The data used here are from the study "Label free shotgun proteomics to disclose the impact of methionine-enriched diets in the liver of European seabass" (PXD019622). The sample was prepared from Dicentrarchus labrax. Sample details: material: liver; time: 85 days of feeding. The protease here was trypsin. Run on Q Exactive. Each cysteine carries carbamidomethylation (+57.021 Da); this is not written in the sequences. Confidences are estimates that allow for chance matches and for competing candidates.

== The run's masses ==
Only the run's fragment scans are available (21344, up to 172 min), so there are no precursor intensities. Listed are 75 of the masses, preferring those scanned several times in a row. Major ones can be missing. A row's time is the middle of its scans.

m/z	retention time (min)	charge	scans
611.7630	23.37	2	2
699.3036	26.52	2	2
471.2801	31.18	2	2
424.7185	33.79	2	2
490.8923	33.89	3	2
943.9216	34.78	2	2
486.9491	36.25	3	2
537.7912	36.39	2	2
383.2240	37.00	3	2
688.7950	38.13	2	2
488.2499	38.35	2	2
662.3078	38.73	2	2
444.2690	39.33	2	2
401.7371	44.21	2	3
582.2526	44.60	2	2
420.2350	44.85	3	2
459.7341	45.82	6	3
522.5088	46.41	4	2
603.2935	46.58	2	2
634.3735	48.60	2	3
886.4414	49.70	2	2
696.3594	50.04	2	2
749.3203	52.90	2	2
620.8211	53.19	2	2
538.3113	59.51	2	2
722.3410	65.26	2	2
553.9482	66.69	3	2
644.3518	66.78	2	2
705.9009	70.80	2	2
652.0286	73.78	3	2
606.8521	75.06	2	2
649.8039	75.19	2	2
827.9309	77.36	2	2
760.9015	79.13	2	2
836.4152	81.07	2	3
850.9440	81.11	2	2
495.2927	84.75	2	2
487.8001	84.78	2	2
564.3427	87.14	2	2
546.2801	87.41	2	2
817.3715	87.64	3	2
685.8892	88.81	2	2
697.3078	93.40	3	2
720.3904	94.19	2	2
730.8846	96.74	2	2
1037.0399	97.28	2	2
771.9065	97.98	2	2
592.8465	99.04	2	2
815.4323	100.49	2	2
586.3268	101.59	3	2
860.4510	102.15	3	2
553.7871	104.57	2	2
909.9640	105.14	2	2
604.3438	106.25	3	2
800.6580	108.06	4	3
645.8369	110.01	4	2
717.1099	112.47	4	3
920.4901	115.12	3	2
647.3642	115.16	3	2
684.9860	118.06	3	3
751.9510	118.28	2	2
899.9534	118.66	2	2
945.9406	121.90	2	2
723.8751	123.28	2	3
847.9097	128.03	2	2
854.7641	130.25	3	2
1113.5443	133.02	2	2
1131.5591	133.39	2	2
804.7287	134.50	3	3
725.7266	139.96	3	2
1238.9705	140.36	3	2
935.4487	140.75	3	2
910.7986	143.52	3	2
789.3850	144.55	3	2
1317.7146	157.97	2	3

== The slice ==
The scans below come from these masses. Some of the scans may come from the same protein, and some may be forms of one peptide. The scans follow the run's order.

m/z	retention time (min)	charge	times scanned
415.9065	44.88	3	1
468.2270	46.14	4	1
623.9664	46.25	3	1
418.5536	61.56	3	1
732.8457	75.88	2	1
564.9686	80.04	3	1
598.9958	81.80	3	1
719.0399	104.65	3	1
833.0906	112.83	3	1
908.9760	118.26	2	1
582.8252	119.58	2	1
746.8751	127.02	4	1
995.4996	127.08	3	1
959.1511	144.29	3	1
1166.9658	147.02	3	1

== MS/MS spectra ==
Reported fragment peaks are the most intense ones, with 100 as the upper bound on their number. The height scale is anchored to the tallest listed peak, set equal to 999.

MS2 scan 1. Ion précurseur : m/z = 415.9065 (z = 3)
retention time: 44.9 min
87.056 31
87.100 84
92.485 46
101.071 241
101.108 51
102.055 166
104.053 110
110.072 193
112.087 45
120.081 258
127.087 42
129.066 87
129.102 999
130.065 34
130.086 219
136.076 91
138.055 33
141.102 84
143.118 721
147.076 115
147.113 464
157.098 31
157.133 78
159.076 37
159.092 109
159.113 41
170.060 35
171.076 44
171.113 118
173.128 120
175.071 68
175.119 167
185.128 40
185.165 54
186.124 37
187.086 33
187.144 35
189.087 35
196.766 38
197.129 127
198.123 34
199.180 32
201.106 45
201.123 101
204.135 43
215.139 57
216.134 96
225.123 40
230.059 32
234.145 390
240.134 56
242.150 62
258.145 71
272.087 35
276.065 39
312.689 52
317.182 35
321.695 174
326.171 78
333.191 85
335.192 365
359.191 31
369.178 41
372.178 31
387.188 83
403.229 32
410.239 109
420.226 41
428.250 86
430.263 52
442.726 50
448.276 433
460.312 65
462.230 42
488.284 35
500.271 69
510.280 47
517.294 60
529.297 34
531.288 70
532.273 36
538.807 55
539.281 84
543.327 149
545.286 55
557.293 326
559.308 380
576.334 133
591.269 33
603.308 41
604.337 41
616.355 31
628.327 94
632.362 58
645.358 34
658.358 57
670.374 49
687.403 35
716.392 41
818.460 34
Possible peptides:
#1 GIKEELQLTSK, confident
Matched peaks: 101.071 = imm(Q), 101.108 = imm(K), 102.055 = imm(E), 129.102 = y1-H2O, 130.086 = y1-NH3, 141.102 = b3-H2O++, 143.118 = a2, 147.113 = y1, 171.076 = internal TS-H2O, 171.113 = b2, 187.144 = internal LT-CO, 189.087 = internal TS, 197.129 = internal LT-H2O, 215.139 = internal LT, 216.134 = y2-H2O, 234.145 = y2, 240.134 = internal KE-H2O, 242.150 = internal LQ, 258.145 = internal KE, 317.182 = y3-H2O, 335.192 = y3, 369.178 = internal KEE-H2O, 372.178 = internal EEL, 387.188 = internal KEE, 428.250 = b4, 430.263 = y4-H2O, 448.276 = y4, 500.271 = internal IKEE, 529.297 = y9-H2O++, 539.281 = b5-H2O, 557.293 = b5, 559.308 = y5-NH3, 576.334 = y5, 670.374 = b6, 818.460 = y7

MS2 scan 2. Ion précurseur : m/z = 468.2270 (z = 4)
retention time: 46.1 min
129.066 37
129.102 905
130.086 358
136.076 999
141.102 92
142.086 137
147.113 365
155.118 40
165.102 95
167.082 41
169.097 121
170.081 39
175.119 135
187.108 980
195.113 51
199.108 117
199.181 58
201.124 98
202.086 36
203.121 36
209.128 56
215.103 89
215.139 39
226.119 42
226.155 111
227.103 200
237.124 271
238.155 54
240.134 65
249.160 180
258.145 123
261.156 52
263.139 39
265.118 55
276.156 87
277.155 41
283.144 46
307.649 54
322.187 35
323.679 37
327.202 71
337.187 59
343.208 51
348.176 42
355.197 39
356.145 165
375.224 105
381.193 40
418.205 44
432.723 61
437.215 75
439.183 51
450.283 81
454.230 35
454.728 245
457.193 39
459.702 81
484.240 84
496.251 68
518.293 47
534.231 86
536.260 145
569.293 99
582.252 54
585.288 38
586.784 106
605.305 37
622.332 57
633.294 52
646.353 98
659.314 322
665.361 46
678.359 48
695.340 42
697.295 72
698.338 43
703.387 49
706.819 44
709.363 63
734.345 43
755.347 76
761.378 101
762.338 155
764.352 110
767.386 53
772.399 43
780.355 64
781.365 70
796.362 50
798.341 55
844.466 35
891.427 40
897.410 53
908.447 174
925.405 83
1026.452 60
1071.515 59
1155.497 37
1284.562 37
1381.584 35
Possible peptides:
#1 DVKPEETYFDRDVEK, confident
Matched peaks: 129.102 = y1-H2O, 130.086 = y1-NH3, 136.076 = imm(Y), 147.113 = y1, 187.108 = a2, 199.108 = internal PE-CO, 215.103 = b2, 226.155 = internal KP, 227.103 = internal PE, 237.124 = internal TY-CO, 258.145 = y2-H2O, 265.118 = internal TY, 276.156 = y2, 323.679 = y5++, 337.187 = internal KPE-H2O, 355.197 = internal KPE, 356.145 = internal PEE, 375.224 = y3, 381.193 = y6++, 454.728 = y7++, 457.193 = internal PEET, 484.240 = internal KPEE, 534.231 = internal FDRD, 536.260 = y8++, 569.293 = b5, 586.784 = y9++, 646.353 = y5, 698.338 = b6, 706.819 = y11-H2O++, 755.347 = y12-H2O++, 761.378 = y6, 764.352 = y12++, 891.427 = y7-NH3, 908.447 = y7, 1071.515 = y8
Probable second peptide in the scan: DLHSELSGDFRK (3+), giving 450.283 = y3, 582.252 = b5, 622.332 = y5, 695.340 = b6, 709.363 = y6

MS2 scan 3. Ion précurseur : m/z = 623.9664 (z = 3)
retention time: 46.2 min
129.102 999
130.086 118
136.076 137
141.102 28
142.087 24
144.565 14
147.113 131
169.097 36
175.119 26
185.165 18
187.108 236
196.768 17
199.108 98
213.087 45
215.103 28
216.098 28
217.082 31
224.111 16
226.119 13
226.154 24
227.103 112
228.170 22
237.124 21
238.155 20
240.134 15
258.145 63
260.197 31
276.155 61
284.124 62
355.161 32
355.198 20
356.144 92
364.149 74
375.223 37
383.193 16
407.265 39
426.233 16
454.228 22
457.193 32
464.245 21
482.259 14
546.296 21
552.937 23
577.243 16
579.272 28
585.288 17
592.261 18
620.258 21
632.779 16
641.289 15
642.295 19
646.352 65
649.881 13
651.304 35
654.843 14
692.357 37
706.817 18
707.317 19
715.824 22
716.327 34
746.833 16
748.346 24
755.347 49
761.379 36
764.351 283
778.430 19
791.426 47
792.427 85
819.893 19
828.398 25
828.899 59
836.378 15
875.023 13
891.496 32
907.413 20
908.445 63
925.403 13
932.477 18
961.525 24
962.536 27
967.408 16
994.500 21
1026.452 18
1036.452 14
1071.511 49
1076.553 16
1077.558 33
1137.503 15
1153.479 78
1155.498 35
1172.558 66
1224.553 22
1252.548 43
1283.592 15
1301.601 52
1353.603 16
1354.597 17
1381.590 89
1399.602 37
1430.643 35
The same neutral mass as scan 2, in a different charge state and at about the same time. Shared peaks include scan 2's y1, y2, y3, y5, y6, y7, y8 and y12++.
Possible peptides:
#1 DVKPEETYFDRDVEK, confident
Matched peaks: 129.102 = y1-H2O, 130.086 = y1-NH3, 136.076 = imm(Y), 147.113 = y1, 187.108 = a2, 215.103 = b2, 258.145 = y2-H2O, 276.155 = y2, 355.198 = internal KPE, 356.144 = internal PEE, 375.223 = y3, 457.193 = internal PEET, 620.258 = internal PEETY, 642.295 = y10-H2O++, 646.352 = y5, 651.304 = y10++, 706.817 = y11-H2O++, 707.317 = y11-NH3++, 715.824 = y11++, 716.327 = y11++ M+1, 748.346 = b12++, 755.347 = y12-H2O++, 761.379 = y6, 764.351 = y12++, 819.893 = y13-NH3++, 828.398 = y13++, 908.445 = y7, 1071.511 = y8, 1172.558 = y9, 1283.592 = y10-H2O, 1301.601 = y10, 1430.643 = y11

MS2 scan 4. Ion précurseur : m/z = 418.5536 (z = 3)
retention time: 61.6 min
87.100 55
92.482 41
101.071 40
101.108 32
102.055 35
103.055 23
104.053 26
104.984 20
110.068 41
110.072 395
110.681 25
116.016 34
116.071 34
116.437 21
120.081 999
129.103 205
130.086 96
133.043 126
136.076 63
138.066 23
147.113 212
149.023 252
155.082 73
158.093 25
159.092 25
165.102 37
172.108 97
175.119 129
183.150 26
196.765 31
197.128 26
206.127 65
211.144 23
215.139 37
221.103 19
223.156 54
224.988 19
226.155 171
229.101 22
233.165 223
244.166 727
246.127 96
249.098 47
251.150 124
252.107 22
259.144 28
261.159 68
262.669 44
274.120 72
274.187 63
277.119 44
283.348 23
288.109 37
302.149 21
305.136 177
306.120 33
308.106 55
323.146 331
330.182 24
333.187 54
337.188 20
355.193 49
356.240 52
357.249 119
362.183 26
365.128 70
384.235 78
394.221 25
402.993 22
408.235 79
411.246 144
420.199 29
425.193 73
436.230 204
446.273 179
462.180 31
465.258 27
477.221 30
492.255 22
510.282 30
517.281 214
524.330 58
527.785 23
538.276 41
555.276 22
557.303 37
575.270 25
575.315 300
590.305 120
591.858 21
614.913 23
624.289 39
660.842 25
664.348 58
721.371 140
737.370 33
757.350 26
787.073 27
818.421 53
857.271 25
Possible peptides:
#1 GQHLPGFCLPK, confident
Matched peaks: 101.071 = imm(Q), 101.108 = imm(K), 110.072 = imm(H), 120.081 = imm(F), 129.103 = y1-H2O, 130.086 = y1-NH3, 133.043 = imm(C(cam)), 147.113 = y1, 155.082 = internal PG, 158.093 = a2, 183.150 = internal LP-CO, 211.144 = internal LP, 223.156 = internal HL-CO, 226.155 = y2-H2O, 244.166 = y2, 246.127 = internal CL-CO, 251.150 = internal HL, 259.144 = y4++, 274.120 = internal CL, 302.149 = internal PGF, 305.136 = b3-H2O, 306.120 = b3-NH3, 308.106 = internal FC, 323.146 = b3, 357.249 = y3, 365.128 = internal GFC, 408.235 = a4, 436.230 = b4, 462.180 = internal PGFC, 517.281 = y4, 590.305 = b6, 664.348 = y5, 721.371 = y6, 737.370 = b7, 818.421 = y7

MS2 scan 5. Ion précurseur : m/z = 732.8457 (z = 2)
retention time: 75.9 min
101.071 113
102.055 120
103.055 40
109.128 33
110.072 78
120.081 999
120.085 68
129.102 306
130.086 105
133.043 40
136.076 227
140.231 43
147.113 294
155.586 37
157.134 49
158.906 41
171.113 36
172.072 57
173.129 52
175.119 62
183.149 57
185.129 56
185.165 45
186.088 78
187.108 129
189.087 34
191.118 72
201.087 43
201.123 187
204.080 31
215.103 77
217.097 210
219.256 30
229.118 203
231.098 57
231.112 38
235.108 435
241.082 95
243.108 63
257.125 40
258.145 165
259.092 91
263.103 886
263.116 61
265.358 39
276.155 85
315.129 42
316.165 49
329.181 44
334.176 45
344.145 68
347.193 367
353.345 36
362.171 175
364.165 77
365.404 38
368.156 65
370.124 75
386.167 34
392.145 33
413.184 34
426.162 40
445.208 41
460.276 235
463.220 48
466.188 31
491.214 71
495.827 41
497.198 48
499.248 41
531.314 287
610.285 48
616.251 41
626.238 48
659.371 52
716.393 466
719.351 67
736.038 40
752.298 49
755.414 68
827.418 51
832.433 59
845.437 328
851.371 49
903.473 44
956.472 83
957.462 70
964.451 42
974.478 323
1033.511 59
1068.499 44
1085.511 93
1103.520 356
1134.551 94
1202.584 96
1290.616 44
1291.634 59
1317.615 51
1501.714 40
Possible peptides:
#1 FDVEEEGQALAEK, confident
Matched peaks: 101.071 = imm(Q), 102.055 = imm(E), 120.081 = imm(F), 129.102 = y1-H2O, 130.086 = y1-NH3, 147.113 = y1, 157.134 = internal AL-CO, 185.129 = internal AL, 186.088 = internal GQ, 187.108 = internal DV-CO, 201.087 = internal AE, 201.123 = internal VE-CO, 215.103 = internal DV, 229.118 = internal VE, 231.098 = internal EE-CO, 235.108 = a2, 241.082 = internal EE-H2O, 257.125 = internal GQA, 258.145 = y2-H2O, 259.092 = internal EE, 263.103 = b2, 276.155 = y2, 315.129 = internal EGQ, 329.181 = y3-H2O, 334.176 = a3, 344.145 = internal DVE, 347.193 = y3, 362.171 = b3, 386.167 = internal EGQA, 460.276 = y4, 463.220 = a4, 491.214 = b4, 531.314 = y5, 659.371 = y6, 716.393 = y7, 827.418 = y8-H2O, 845.437 = y8, 956.472 = y9-H2O, 974.478 = y9, 1085.511 = y10-H2O, 1103.520 = y10, 1202.584 = y11, 1317.615 = y12

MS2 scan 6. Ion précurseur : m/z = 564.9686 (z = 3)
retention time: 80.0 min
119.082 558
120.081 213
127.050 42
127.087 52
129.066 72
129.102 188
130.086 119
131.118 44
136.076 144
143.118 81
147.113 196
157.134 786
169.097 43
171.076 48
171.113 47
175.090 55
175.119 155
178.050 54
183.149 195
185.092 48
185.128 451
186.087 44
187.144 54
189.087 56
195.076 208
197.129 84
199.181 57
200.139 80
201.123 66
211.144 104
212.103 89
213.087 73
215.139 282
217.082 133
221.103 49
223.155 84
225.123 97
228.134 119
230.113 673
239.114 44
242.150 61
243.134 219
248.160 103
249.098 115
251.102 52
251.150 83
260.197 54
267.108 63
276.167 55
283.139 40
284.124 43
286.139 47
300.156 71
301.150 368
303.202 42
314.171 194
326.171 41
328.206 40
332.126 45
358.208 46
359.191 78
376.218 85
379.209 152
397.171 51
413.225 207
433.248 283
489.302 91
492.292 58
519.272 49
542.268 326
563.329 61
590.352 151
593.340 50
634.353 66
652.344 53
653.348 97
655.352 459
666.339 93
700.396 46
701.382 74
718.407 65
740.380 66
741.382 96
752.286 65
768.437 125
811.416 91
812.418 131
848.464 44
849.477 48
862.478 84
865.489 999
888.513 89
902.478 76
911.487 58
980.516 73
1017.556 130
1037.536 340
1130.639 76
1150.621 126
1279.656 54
Possible peptides:
#1 TQAIEIGDPLLEHTR, confident
Matched peaks: 175.119 = y1, 212.103 = b2-H2O, 213.087 = b2-NH3, 230.113 = b2, 276.167 = y2, 283.139 = b3-H2O, 284.124 = b3-NH3, 286.139 = internal IGD, 300.156 = internal EIG, 301.150 = b3, 314.171 = internal AIE, 326.171 = internal DPL, 413.225 = y3, 433.248 = y7++, 519.272 = y9++, 542.268 = y4, 655.352 = y5, 768.437 = y6, 848.464 = y7-NH3, 865.489 = y7, 980.516 = y8, 1037.536 = y9, 1150.621 = y10, 1279.656 = y11

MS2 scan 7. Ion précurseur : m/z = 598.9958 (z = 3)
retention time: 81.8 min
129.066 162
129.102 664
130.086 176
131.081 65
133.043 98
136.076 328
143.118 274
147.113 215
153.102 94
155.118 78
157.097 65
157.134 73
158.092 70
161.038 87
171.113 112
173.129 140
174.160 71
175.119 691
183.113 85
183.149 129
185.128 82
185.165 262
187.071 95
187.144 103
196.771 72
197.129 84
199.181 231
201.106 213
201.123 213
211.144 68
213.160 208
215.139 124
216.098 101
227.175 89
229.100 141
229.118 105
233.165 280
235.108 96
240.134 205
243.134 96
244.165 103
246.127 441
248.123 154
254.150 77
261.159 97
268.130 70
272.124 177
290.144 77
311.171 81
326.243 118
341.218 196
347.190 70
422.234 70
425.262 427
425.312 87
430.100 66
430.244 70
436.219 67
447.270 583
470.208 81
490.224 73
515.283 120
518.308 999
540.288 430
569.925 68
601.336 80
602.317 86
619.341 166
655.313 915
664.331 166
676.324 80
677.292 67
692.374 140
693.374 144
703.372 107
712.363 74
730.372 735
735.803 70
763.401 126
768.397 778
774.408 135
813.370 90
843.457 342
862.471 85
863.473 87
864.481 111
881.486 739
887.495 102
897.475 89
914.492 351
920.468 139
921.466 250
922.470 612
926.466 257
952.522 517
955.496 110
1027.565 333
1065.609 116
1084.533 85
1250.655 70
Possible peptides:
#1 KLDASSQLALIDDLHR, confident
Matched peaks: 158.092 = y1-NH3, 175.119 = y1, 422.234 = b8++, 425.262 = y3, 515.283 = b5, 540.288 = y4, 602.317 = b6, 619.341 = b12-H2O++, 655.313 = y5, 712.363 = b7-H2O, 730.372 = b7, 768.397 = y6, 843.457 = b8, 863.473 = y7-H2O, 881.486 = y7, 897.475 = b9-NH3, 914.492 = b9, 952.522 = y8, 1065.609 = y9

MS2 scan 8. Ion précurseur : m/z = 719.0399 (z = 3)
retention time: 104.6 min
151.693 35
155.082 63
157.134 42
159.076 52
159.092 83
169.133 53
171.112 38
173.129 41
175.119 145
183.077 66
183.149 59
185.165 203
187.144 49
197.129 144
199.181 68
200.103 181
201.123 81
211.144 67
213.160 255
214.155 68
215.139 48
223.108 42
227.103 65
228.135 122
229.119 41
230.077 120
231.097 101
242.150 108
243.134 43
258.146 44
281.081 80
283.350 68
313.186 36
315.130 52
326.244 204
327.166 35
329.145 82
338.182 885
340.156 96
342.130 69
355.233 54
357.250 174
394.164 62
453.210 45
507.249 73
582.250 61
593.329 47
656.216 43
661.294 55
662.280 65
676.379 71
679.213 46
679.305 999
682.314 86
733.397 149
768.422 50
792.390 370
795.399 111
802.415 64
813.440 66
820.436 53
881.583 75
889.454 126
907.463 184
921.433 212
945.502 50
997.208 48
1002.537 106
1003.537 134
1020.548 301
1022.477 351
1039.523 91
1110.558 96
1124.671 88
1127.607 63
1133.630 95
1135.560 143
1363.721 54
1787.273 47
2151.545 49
Possible peptides:
#1 GPVHTQISSLITELPEDYR, confident
Matched peaks: 155.082 = b2, 169.133 = internal PV-CO, 173.129 = internal IS-CO, 175.119 = y1, 183.149 = internal LP-CO, 187.144 = internal IT-CO, 197.129 = internal PV, 201.123 = internal IS, 211.144 = internal LP, 214.155 = internal QI-CO, 215.139 = internal IT, 227.103 = internal PE, 231.097 = internal TE, 242.150 = internal QI, 243.134 = internal EL, 338.182 = y2, 340.156 = y5++, 342.130 = internal PED, 453.210 = y3, 582.250 = y4, 661.294 = y5-H2O, 662.280 = y5-NH3, 676.379 = internal PVHTQI, 679.305 = y5, 733.397 = b7, 792.390 = y6, 802.415 = b8-H2O, 820.436 = b8, 889.454 = b9-H2O, 907.463 = b9, 921.433 = y7, 1002.537 = b10-H2O, 1020.548 = b10, 1022.477 = y8, 1133.630 = b11, 1135.560 = y9, 1363.721 = b13

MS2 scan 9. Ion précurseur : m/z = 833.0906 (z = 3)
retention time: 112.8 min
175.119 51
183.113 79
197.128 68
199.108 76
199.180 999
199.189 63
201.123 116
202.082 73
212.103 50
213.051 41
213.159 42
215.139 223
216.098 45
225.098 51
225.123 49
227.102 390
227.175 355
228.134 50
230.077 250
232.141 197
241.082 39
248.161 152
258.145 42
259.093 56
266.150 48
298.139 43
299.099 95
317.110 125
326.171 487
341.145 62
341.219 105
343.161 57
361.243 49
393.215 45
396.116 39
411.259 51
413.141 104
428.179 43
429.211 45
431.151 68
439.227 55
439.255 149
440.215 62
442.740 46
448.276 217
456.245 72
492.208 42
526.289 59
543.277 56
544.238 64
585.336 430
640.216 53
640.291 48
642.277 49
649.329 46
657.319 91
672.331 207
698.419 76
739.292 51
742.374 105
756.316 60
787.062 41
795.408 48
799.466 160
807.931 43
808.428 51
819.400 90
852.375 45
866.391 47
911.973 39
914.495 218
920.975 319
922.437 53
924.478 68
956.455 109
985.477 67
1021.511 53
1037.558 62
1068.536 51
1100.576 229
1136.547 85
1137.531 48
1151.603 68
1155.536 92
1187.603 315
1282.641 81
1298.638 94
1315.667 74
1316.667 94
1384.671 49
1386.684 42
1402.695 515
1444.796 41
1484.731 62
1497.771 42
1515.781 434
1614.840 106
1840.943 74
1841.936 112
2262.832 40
Possible peptides:
#1 LLNDSNPEVLSQSWDTIHSITK, confident
Matched peaks: 183.113 = internal LS-H2O, 197.128 = internal TI-H2O, 199.108 = internal PE-CO, 199.180 = a2, 201.123 = internal LS, 202.082 = internal SN, 212.103 = internal NP, 213.159 = internal VL, 215.139 = internal TI, 216.098 = internal SQ, 225.098 = internal HS, 227.102 = internal PE, 227.175 = b2, 228.134 = internal LN, 230.077 = internal ND, 248.161 = y2, 299.099 = internal NDS-H2O, 317.110 = internal NDS, 326.171 = internal PEV, 341.145 = internal NPE, 341.219 = b3, 343.161 = internal LND, 361.243 = y3, 428.179 = internal SNPE, 431.151 = internal NDSN, 439.227 = internal TIHS, 439.255 = internal PEVL, 440.215 = internal NPEV, 448.276 = y4, 456.245 = b4, 526.289 = internal PEVLS, 543.277 = b5, 585.336 = y5, 640.291 = b6-NH3, 649.329 = y11-H2O++, 657.319 = b6, 698.419 = y6, 799.466 = y7, 807.931 = y14++, 808.428 = y14++ M+1, 866.391 = b8-NH3, 911.973 = y16-H2O++, 914.495 = y8, 920.975 = y16++, 1021.511 = y18++, 1100.576 = y9, 1187.603 = y10, 1298.638 = y11-NH3, 1315.667 = y11, 1316.667 = y11 M+1, 1402.695 = y12, 1497.771 = y13-H2O, 1515.781 = y13, 1614.840 = y14, 1840.943 = y16, 1841.936 = y16 M+1

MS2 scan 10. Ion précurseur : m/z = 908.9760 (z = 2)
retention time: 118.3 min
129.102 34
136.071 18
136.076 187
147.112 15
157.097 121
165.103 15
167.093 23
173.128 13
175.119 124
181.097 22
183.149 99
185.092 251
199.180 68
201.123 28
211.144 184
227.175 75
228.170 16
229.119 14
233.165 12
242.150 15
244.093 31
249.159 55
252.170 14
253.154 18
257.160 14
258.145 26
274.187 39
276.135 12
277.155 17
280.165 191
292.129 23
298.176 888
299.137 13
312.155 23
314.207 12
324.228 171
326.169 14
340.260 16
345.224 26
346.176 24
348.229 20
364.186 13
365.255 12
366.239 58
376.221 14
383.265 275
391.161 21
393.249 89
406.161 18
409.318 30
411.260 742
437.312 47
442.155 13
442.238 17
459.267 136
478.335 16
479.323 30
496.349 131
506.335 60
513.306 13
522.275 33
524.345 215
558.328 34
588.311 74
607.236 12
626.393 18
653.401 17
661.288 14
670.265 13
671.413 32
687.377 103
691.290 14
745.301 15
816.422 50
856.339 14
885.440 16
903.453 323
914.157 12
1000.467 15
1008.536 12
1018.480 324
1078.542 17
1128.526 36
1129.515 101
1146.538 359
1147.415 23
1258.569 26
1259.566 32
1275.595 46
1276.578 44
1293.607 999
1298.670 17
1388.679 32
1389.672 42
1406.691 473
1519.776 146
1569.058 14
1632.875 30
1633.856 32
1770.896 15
Possible peptides:
#1 SPLLIFQDSEVENAVR, confident
Matched peaks: 157.097 = a2, 175.119 = y1, 183.149 = internal PL-CO, 185.092 = b2, 199.180 = internal LL-CO, 201.123 = internal EV-CO, 211.144 = internal PL, 227.175 = internal LL, 229.119 = internal EV, 244.093 = internal QD, 257.160 = y2-NH3, 274.187 = y2, 276.135 = internal FQ, 280.165 = b3-H2O, 298.176 = b3, 324.228 = internal PLL, 340.260 = internal LLI, 345.224 = y3, 383.265 = a4, 391.161 = internal FQD, 393.249 = b4-H2O, 411.260 = b4, 437.312 = internal PLLI, 442.238 = y4-NH3, 459.267 = y4, 496.349 = a5, 506.335 = b5-H2O, 524.345 = b5, 588.311 = y5, 653.401 = b6-H2O, 671.413 = b6, 687.377 = y6, 816.422 = y7, 885.440 = y8-H2O, 903.453 = y8, 1000.467 = y9-H2O, 1018.480 = y9, 1128.526 = y10-H2O, 1129.515 = y10-NH3, 1146.538 = y10, 1275.595 = y11-H2O, 1276.578 = y11-NH3, 1293.607 = y11, 1388.679 = y12-H2O, 1389.672 = y12-NH3, 1406.691 = y12, 1519.776 = y13

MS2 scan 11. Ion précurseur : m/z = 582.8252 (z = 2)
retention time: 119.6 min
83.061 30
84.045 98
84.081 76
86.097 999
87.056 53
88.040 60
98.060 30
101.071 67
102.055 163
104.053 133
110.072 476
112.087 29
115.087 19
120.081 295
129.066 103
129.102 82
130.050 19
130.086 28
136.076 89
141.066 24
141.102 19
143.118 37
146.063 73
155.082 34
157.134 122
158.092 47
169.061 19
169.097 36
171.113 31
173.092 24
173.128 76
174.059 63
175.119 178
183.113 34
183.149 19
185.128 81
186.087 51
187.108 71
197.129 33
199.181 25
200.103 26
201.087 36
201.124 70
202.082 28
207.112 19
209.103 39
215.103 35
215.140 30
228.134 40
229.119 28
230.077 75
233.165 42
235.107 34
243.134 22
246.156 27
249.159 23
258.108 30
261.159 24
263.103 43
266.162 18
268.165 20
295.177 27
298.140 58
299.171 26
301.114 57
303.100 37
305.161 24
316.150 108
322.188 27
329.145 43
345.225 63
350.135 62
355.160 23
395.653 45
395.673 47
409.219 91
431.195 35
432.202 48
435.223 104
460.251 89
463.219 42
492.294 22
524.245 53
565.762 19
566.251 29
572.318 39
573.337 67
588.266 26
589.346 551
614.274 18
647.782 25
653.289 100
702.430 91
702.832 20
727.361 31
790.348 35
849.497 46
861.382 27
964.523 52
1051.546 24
Possible peptides:
#1 LSDFIPAVFR, confident
Matched peaks: 86.097 = imm(L/I), 88.040 = imm(D), 112.087 = imm(R-NH3), 120.081 = imm(F), 141.102 = internal PA-CO, 143.118 = internal AV-CO, 158.092 = y1-NH3, 169.097 = internal PA, 171.113 = internal AV, 173.128 = a2, 175.119 = y1, 183.113 = b2-H2O, 201.124 = b2, 233.165 = internal FI-CO, 235.107 = internal DF-CO, 261.159 = internal FI, 263.103 = internal DF, 268.165 = internal PAV, 295.177 = y5++, 298.140 = b3-H2O, 305.161 = y2-NH3, 316.150 = b3, 322.188 = y2, 350.135 = internal SDF, 435.223 = a4, 463.219 = b4, 492.294 = y4, 572.318 = y5-NH3, 589.346 = y5, 702.430 = y6, 849.497 = y7, 964.523 = y8

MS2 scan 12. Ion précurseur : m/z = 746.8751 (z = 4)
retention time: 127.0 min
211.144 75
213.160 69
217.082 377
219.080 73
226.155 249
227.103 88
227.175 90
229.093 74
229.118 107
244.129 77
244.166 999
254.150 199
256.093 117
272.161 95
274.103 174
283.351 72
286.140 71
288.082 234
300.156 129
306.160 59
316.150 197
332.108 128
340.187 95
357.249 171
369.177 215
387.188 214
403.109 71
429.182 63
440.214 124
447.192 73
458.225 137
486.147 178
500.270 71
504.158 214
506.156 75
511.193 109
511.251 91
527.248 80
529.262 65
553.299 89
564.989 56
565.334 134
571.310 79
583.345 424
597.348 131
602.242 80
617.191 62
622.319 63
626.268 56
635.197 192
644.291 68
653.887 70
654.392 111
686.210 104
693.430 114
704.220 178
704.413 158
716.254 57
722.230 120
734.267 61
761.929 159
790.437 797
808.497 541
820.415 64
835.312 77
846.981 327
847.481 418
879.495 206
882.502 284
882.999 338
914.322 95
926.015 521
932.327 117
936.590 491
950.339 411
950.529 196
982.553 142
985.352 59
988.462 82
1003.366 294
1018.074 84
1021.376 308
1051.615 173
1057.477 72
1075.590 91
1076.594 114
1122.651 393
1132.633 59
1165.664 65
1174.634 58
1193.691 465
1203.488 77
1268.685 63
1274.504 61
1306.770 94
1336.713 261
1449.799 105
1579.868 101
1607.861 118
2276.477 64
Possible peptides:
#1 TDDGDMSLDALSALGDTLAADKPKPELPK, confident
Matched peaks: 211.144 = internal LP, 217.082 = b2, 219.080 = internal MS, 226.155 = y2-H2O, 227.103 = internal PE, 229.118 = internal LD, 244.129 = internal DK, 244.166 = y2, 254.150 = internal ALS-H2O, 256.093 = internal GDT-H2O, 272.161 = internal ALS, 274.103 = internal GDT, 286.140 = internal LGD, 288.082 = internal DDG, 300.156 = internal LDA, 316.150 = internal SLD, 332.108 = b3, 340.187 = internal PEL, 357.249 = y3, 387.188 = internal SLDA, 403.109 = internal DDGD, 447.192 = internal DMSL, 486.147 = b5-H2O, 504.158 = b5, 564.989 = y16+++, 565.334 = y5-H2O, 583.345 = y5, 597.348 = y11++, 617.191 = b6-H2O, 635.197 = b6, 653.887 = y12++, 654.392 = y12++ M+1, 693.430 = y6-H2O, 704.220 = b7-H2O, 704.413 = y13++, 722.230 = b7, 761.929 = y14++, 790.437 = y15++, 808.497 = y7, 835.312 = b8, 846.981 = y16++, 847.481 = y16++ M+1, 882.502 = y17++, 882.999 = y17++ M+1, 926.015 = y18++, 932.327 = b9-H2O, 936.590 = y8, 950.339 = b9, 982.553 = y19++, 1003.366 = b10-H2O, 1018.074 = y20++, 1021.376 = b10, 1051.615 = y9, 1075.590 = y21++, 1122.651 = y10, 1193.691 = y11, 1203.488 = b12-H2O, 1306.770 = y12, 1579.868 = y15

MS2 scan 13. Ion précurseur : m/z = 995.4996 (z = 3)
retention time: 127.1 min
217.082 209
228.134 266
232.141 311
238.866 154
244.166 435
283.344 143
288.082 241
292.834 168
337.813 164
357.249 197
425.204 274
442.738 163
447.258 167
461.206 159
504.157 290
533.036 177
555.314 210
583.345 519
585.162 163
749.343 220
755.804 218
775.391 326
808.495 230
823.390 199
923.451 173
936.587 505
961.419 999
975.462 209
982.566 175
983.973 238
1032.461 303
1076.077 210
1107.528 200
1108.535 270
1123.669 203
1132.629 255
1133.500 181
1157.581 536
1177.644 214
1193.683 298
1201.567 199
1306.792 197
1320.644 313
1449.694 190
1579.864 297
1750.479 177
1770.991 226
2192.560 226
The same neutral mass as scan 12, at another charge and at about the same time. Recurring here: scan 12's y2, y3, y5, y7, y8, y11, y15 and y19++.
Possible peptides:
#1 TDDGDMSLDALSALGDTLAADKPKPELPK, probable
Matched peaks: 217.082 = b2, 244.166 = y2, 288.082 = internal DDG, 357.249 = y3, 504.157 = b5, 583.345 = y5, 808.495 = y7, 936.587 = y8, 982.566 = y19++, 1193.683 = y11, 1201.567 = b24++, 1579.864 = y15

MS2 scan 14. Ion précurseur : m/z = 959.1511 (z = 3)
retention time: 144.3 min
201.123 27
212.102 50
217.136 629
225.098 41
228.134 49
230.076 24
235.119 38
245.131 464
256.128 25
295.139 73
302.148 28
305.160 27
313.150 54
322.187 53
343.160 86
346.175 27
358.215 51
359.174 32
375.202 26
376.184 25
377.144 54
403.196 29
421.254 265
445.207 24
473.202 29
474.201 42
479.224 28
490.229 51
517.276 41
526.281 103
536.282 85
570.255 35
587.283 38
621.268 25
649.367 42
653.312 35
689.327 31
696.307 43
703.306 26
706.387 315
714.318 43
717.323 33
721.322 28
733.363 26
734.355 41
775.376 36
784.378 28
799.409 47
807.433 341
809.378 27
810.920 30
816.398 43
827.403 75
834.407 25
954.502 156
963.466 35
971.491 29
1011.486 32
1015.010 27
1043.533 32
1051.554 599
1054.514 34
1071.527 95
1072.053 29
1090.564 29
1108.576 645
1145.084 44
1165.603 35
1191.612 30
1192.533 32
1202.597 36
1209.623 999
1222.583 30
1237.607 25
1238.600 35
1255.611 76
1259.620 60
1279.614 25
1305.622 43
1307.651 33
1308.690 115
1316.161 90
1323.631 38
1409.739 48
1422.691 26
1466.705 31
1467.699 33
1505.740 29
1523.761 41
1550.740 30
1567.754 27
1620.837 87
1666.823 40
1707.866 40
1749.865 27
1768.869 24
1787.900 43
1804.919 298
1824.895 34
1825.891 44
Possible peptides:
#1 LMLNDFLSHPSPNTVTGPFTGLDVFR, confident
Matched peaks: 201.123 = internal LS, 212.102 = internal PN, 217.136 = a2, 225.098 = internal SH, 228.134 = internal LN, 230.076 = internal ND, 235.119 = internal HP, 245.131 = b2, 256.128 = internal TGP, 295.139 = internal PNT-H2O, 302.148 = internal GPF, 305.160 = y2-NH3, 313.150 = internal PNT, 322.187 = y2, 343.160 = internal LND, 346.175 = internal PFT, 358.215 = b3, 359.174 = internal MLN, 376.184 = internal DFL, 377.144 = internal NDF, 403.196 = internal TGPF, 421.254 = y3, 474.201 = internal MLND, 490.229 = internal LNDF, 517.276 = y9-H2O++, 526.281 = y9++, 536.282 = y4, 570.255 = b5-NH3, 587.283 = b5, 649.367 = y5, 706.387 = y6, 717.323 = b6-NH3, 734.355 = b6, 775.376 = b14-H2O++, 784.378 = b14++, 807.433 = y7, 810.920 = y15++, 954.502 = y8, 971.491 = y18++, 1015.010 = y19++, 1043.533 = a9, 1051.554 = y9, 1071.527 = b9, 1090.564 = y10-H2O, 1108.576 = y10, 1145.084 = y21++, 1191.612 = y11-H2O, 1202.597 = y22++, 1209.623 = y11, 1237.607 = b11-H2O, 1238.600 = b11-H2O M+1, 1255.611 = b11, 1259.620 = y23++, 1307.651 = y24-NH3++, 1308.690 = y12, 1316.161 = y24++, 1409.739 = y13, 1466.705 = b13, 1467.699 = b13 M+1, 1550.740 = b14-NH3, 1567.754 = b14, 1620.837 = y15, 1666.823 = b15, 1707.866 = y16, 1749.865 = b16-H2O, 1787.900 = y17-NH3, 1804.919 = y17, 1824.895 = b17, 1825.891 = b17 M+1

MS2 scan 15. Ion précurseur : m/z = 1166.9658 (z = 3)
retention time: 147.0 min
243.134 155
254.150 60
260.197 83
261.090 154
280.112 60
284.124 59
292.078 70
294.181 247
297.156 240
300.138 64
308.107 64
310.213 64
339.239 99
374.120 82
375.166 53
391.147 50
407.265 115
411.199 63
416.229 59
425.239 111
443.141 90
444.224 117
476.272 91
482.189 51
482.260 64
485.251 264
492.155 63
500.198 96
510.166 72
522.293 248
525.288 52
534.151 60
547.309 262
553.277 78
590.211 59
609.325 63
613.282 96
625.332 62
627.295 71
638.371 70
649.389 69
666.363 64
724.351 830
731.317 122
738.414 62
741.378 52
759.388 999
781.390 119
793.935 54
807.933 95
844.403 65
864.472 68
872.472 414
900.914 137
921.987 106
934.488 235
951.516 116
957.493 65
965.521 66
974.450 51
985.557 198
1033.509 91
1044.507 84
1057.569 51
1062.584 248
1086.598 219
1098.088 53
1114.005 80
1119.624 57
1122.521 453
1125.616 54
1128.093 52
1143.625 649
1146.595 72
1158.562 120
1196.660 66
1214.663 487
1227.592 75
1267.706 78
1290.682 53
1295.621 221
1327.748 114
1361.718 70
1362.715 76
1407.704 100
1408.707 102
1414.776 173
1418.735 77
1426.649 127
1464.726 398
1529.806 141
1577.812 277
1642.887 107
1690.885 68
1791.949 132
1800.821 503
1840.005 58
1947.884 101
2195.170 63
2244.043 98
Possible peptides:
#1 LEPPVLDSDPLKPMAGPVLDSLAGTLLPDASELK, probable
Matched peaks: 243.134 = b2, 254.150 = internal GPV, 260.197 = y2, 284.124 = internal PDA, 294.181 = internal PPV, 300.138 = internal PMA, 310.213 = internal PVL, 339.239 = internal PLK, 407.265 = internal PPVL, 425.239 = internal PVLD, 476.272 = y4, 500.198 = internal PDASE, 522.293 = internal PPVLD, 547.309 = y5, 553.277 = internal PMAGPV, 609.325 = internal PPVLDS, 613.282 = internal PDASEL, 627.295 = internal PVLDSD, 638.371 = internal PLKPMA, 649.389 = b6, 741.378 = y7-H2O, 759.388 = y7, 872.472 = y8, 985.557 = y9, 1086.598 = y10, 1098.088 = y22++, 1125.616 = y11-H2O, 1143.625 = y11, 1196.660 = y12-H2O, 1214.663 = y12, 1327.748 = y13, 1414.776 = y14, 1529.806 = y15, 1642.887 = y16, 2195.170 = y22

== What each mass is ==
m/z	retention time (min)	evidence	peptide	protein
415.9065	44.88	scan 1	GIKEELQLTSK	gcn1
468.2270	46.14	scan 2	DVKPEETYFDRDVEK	hmgcs1
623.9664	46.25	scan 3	DVKPEETYFDRDVEK	hmgcs1
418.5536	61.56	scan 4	GQHLPGFCLPK	gcn1
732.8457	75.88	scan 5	FDVEEEGQALAEK	gcn1
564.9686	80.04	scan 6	TQAIEIGDPLLEHTR	Aldehyde dehydrogenase 9 family, member A1b (A0A8P4KI66)
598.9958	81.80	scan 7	KLDASSQLALIDDLHR	gcn1
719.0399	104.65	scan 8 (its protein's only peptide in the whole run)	GPVHTQISSLITELPEDYR	ppp6r2b (rests on one peptide)
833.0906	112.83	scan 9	LLNDSNPEVLSQSWDTIHSITK	gcn1
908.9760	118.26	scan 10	SPLLIFQDSEVENAVR	Aldehyde dehydrogenase 9 family, member A1b (A0A8P4KI66)
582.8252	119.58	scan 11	LSDFIPAVFR	washc5
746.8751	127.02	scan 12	TDDGDMSLDALSALGDTLAADKPKPELPK	cast
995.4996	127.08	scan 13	TDDGDMSLDALSALGDTLAADKPKPELPK	cast
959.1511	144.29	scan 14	LMLNDFLSHPSPNTVTGPFTGLDVFR	hmgcs1
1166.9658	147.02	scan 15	LEPPVLDSDPLKPMAGPVLDSLAGTLLPDASELK	cast

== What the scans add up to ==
- Scans 1, 4, 5, 7 and 9: 5 peptides of GCN1 activator of EIF2AK4 (gcn1, A0A8C4H883). These scans cover residues 819-829, 1133-1145, 2198-2235 and 2246-2256 of its 2671 residues.
- Scans 2, 3 and 14: 2 peptides of Hydroxymethylglutaryl-CoA synthase (hmgcs1, A0A8P4K822). These scans cover residues 278-318 of its 516 residues.
- Scans 6 and 10: 2 peptides of Aldehyde dehydrogenase 9 family, member A1b (A0A8P4KI66). These scans cover residues 311-326 and 364-378 of its 546 residues.
- Scans 12, 13 and 15: 2 peptides of Calpastatin (cast, A0A8C4INJ2). These scans cover residues 548-576 and 1160-1193 of its 1242 residues.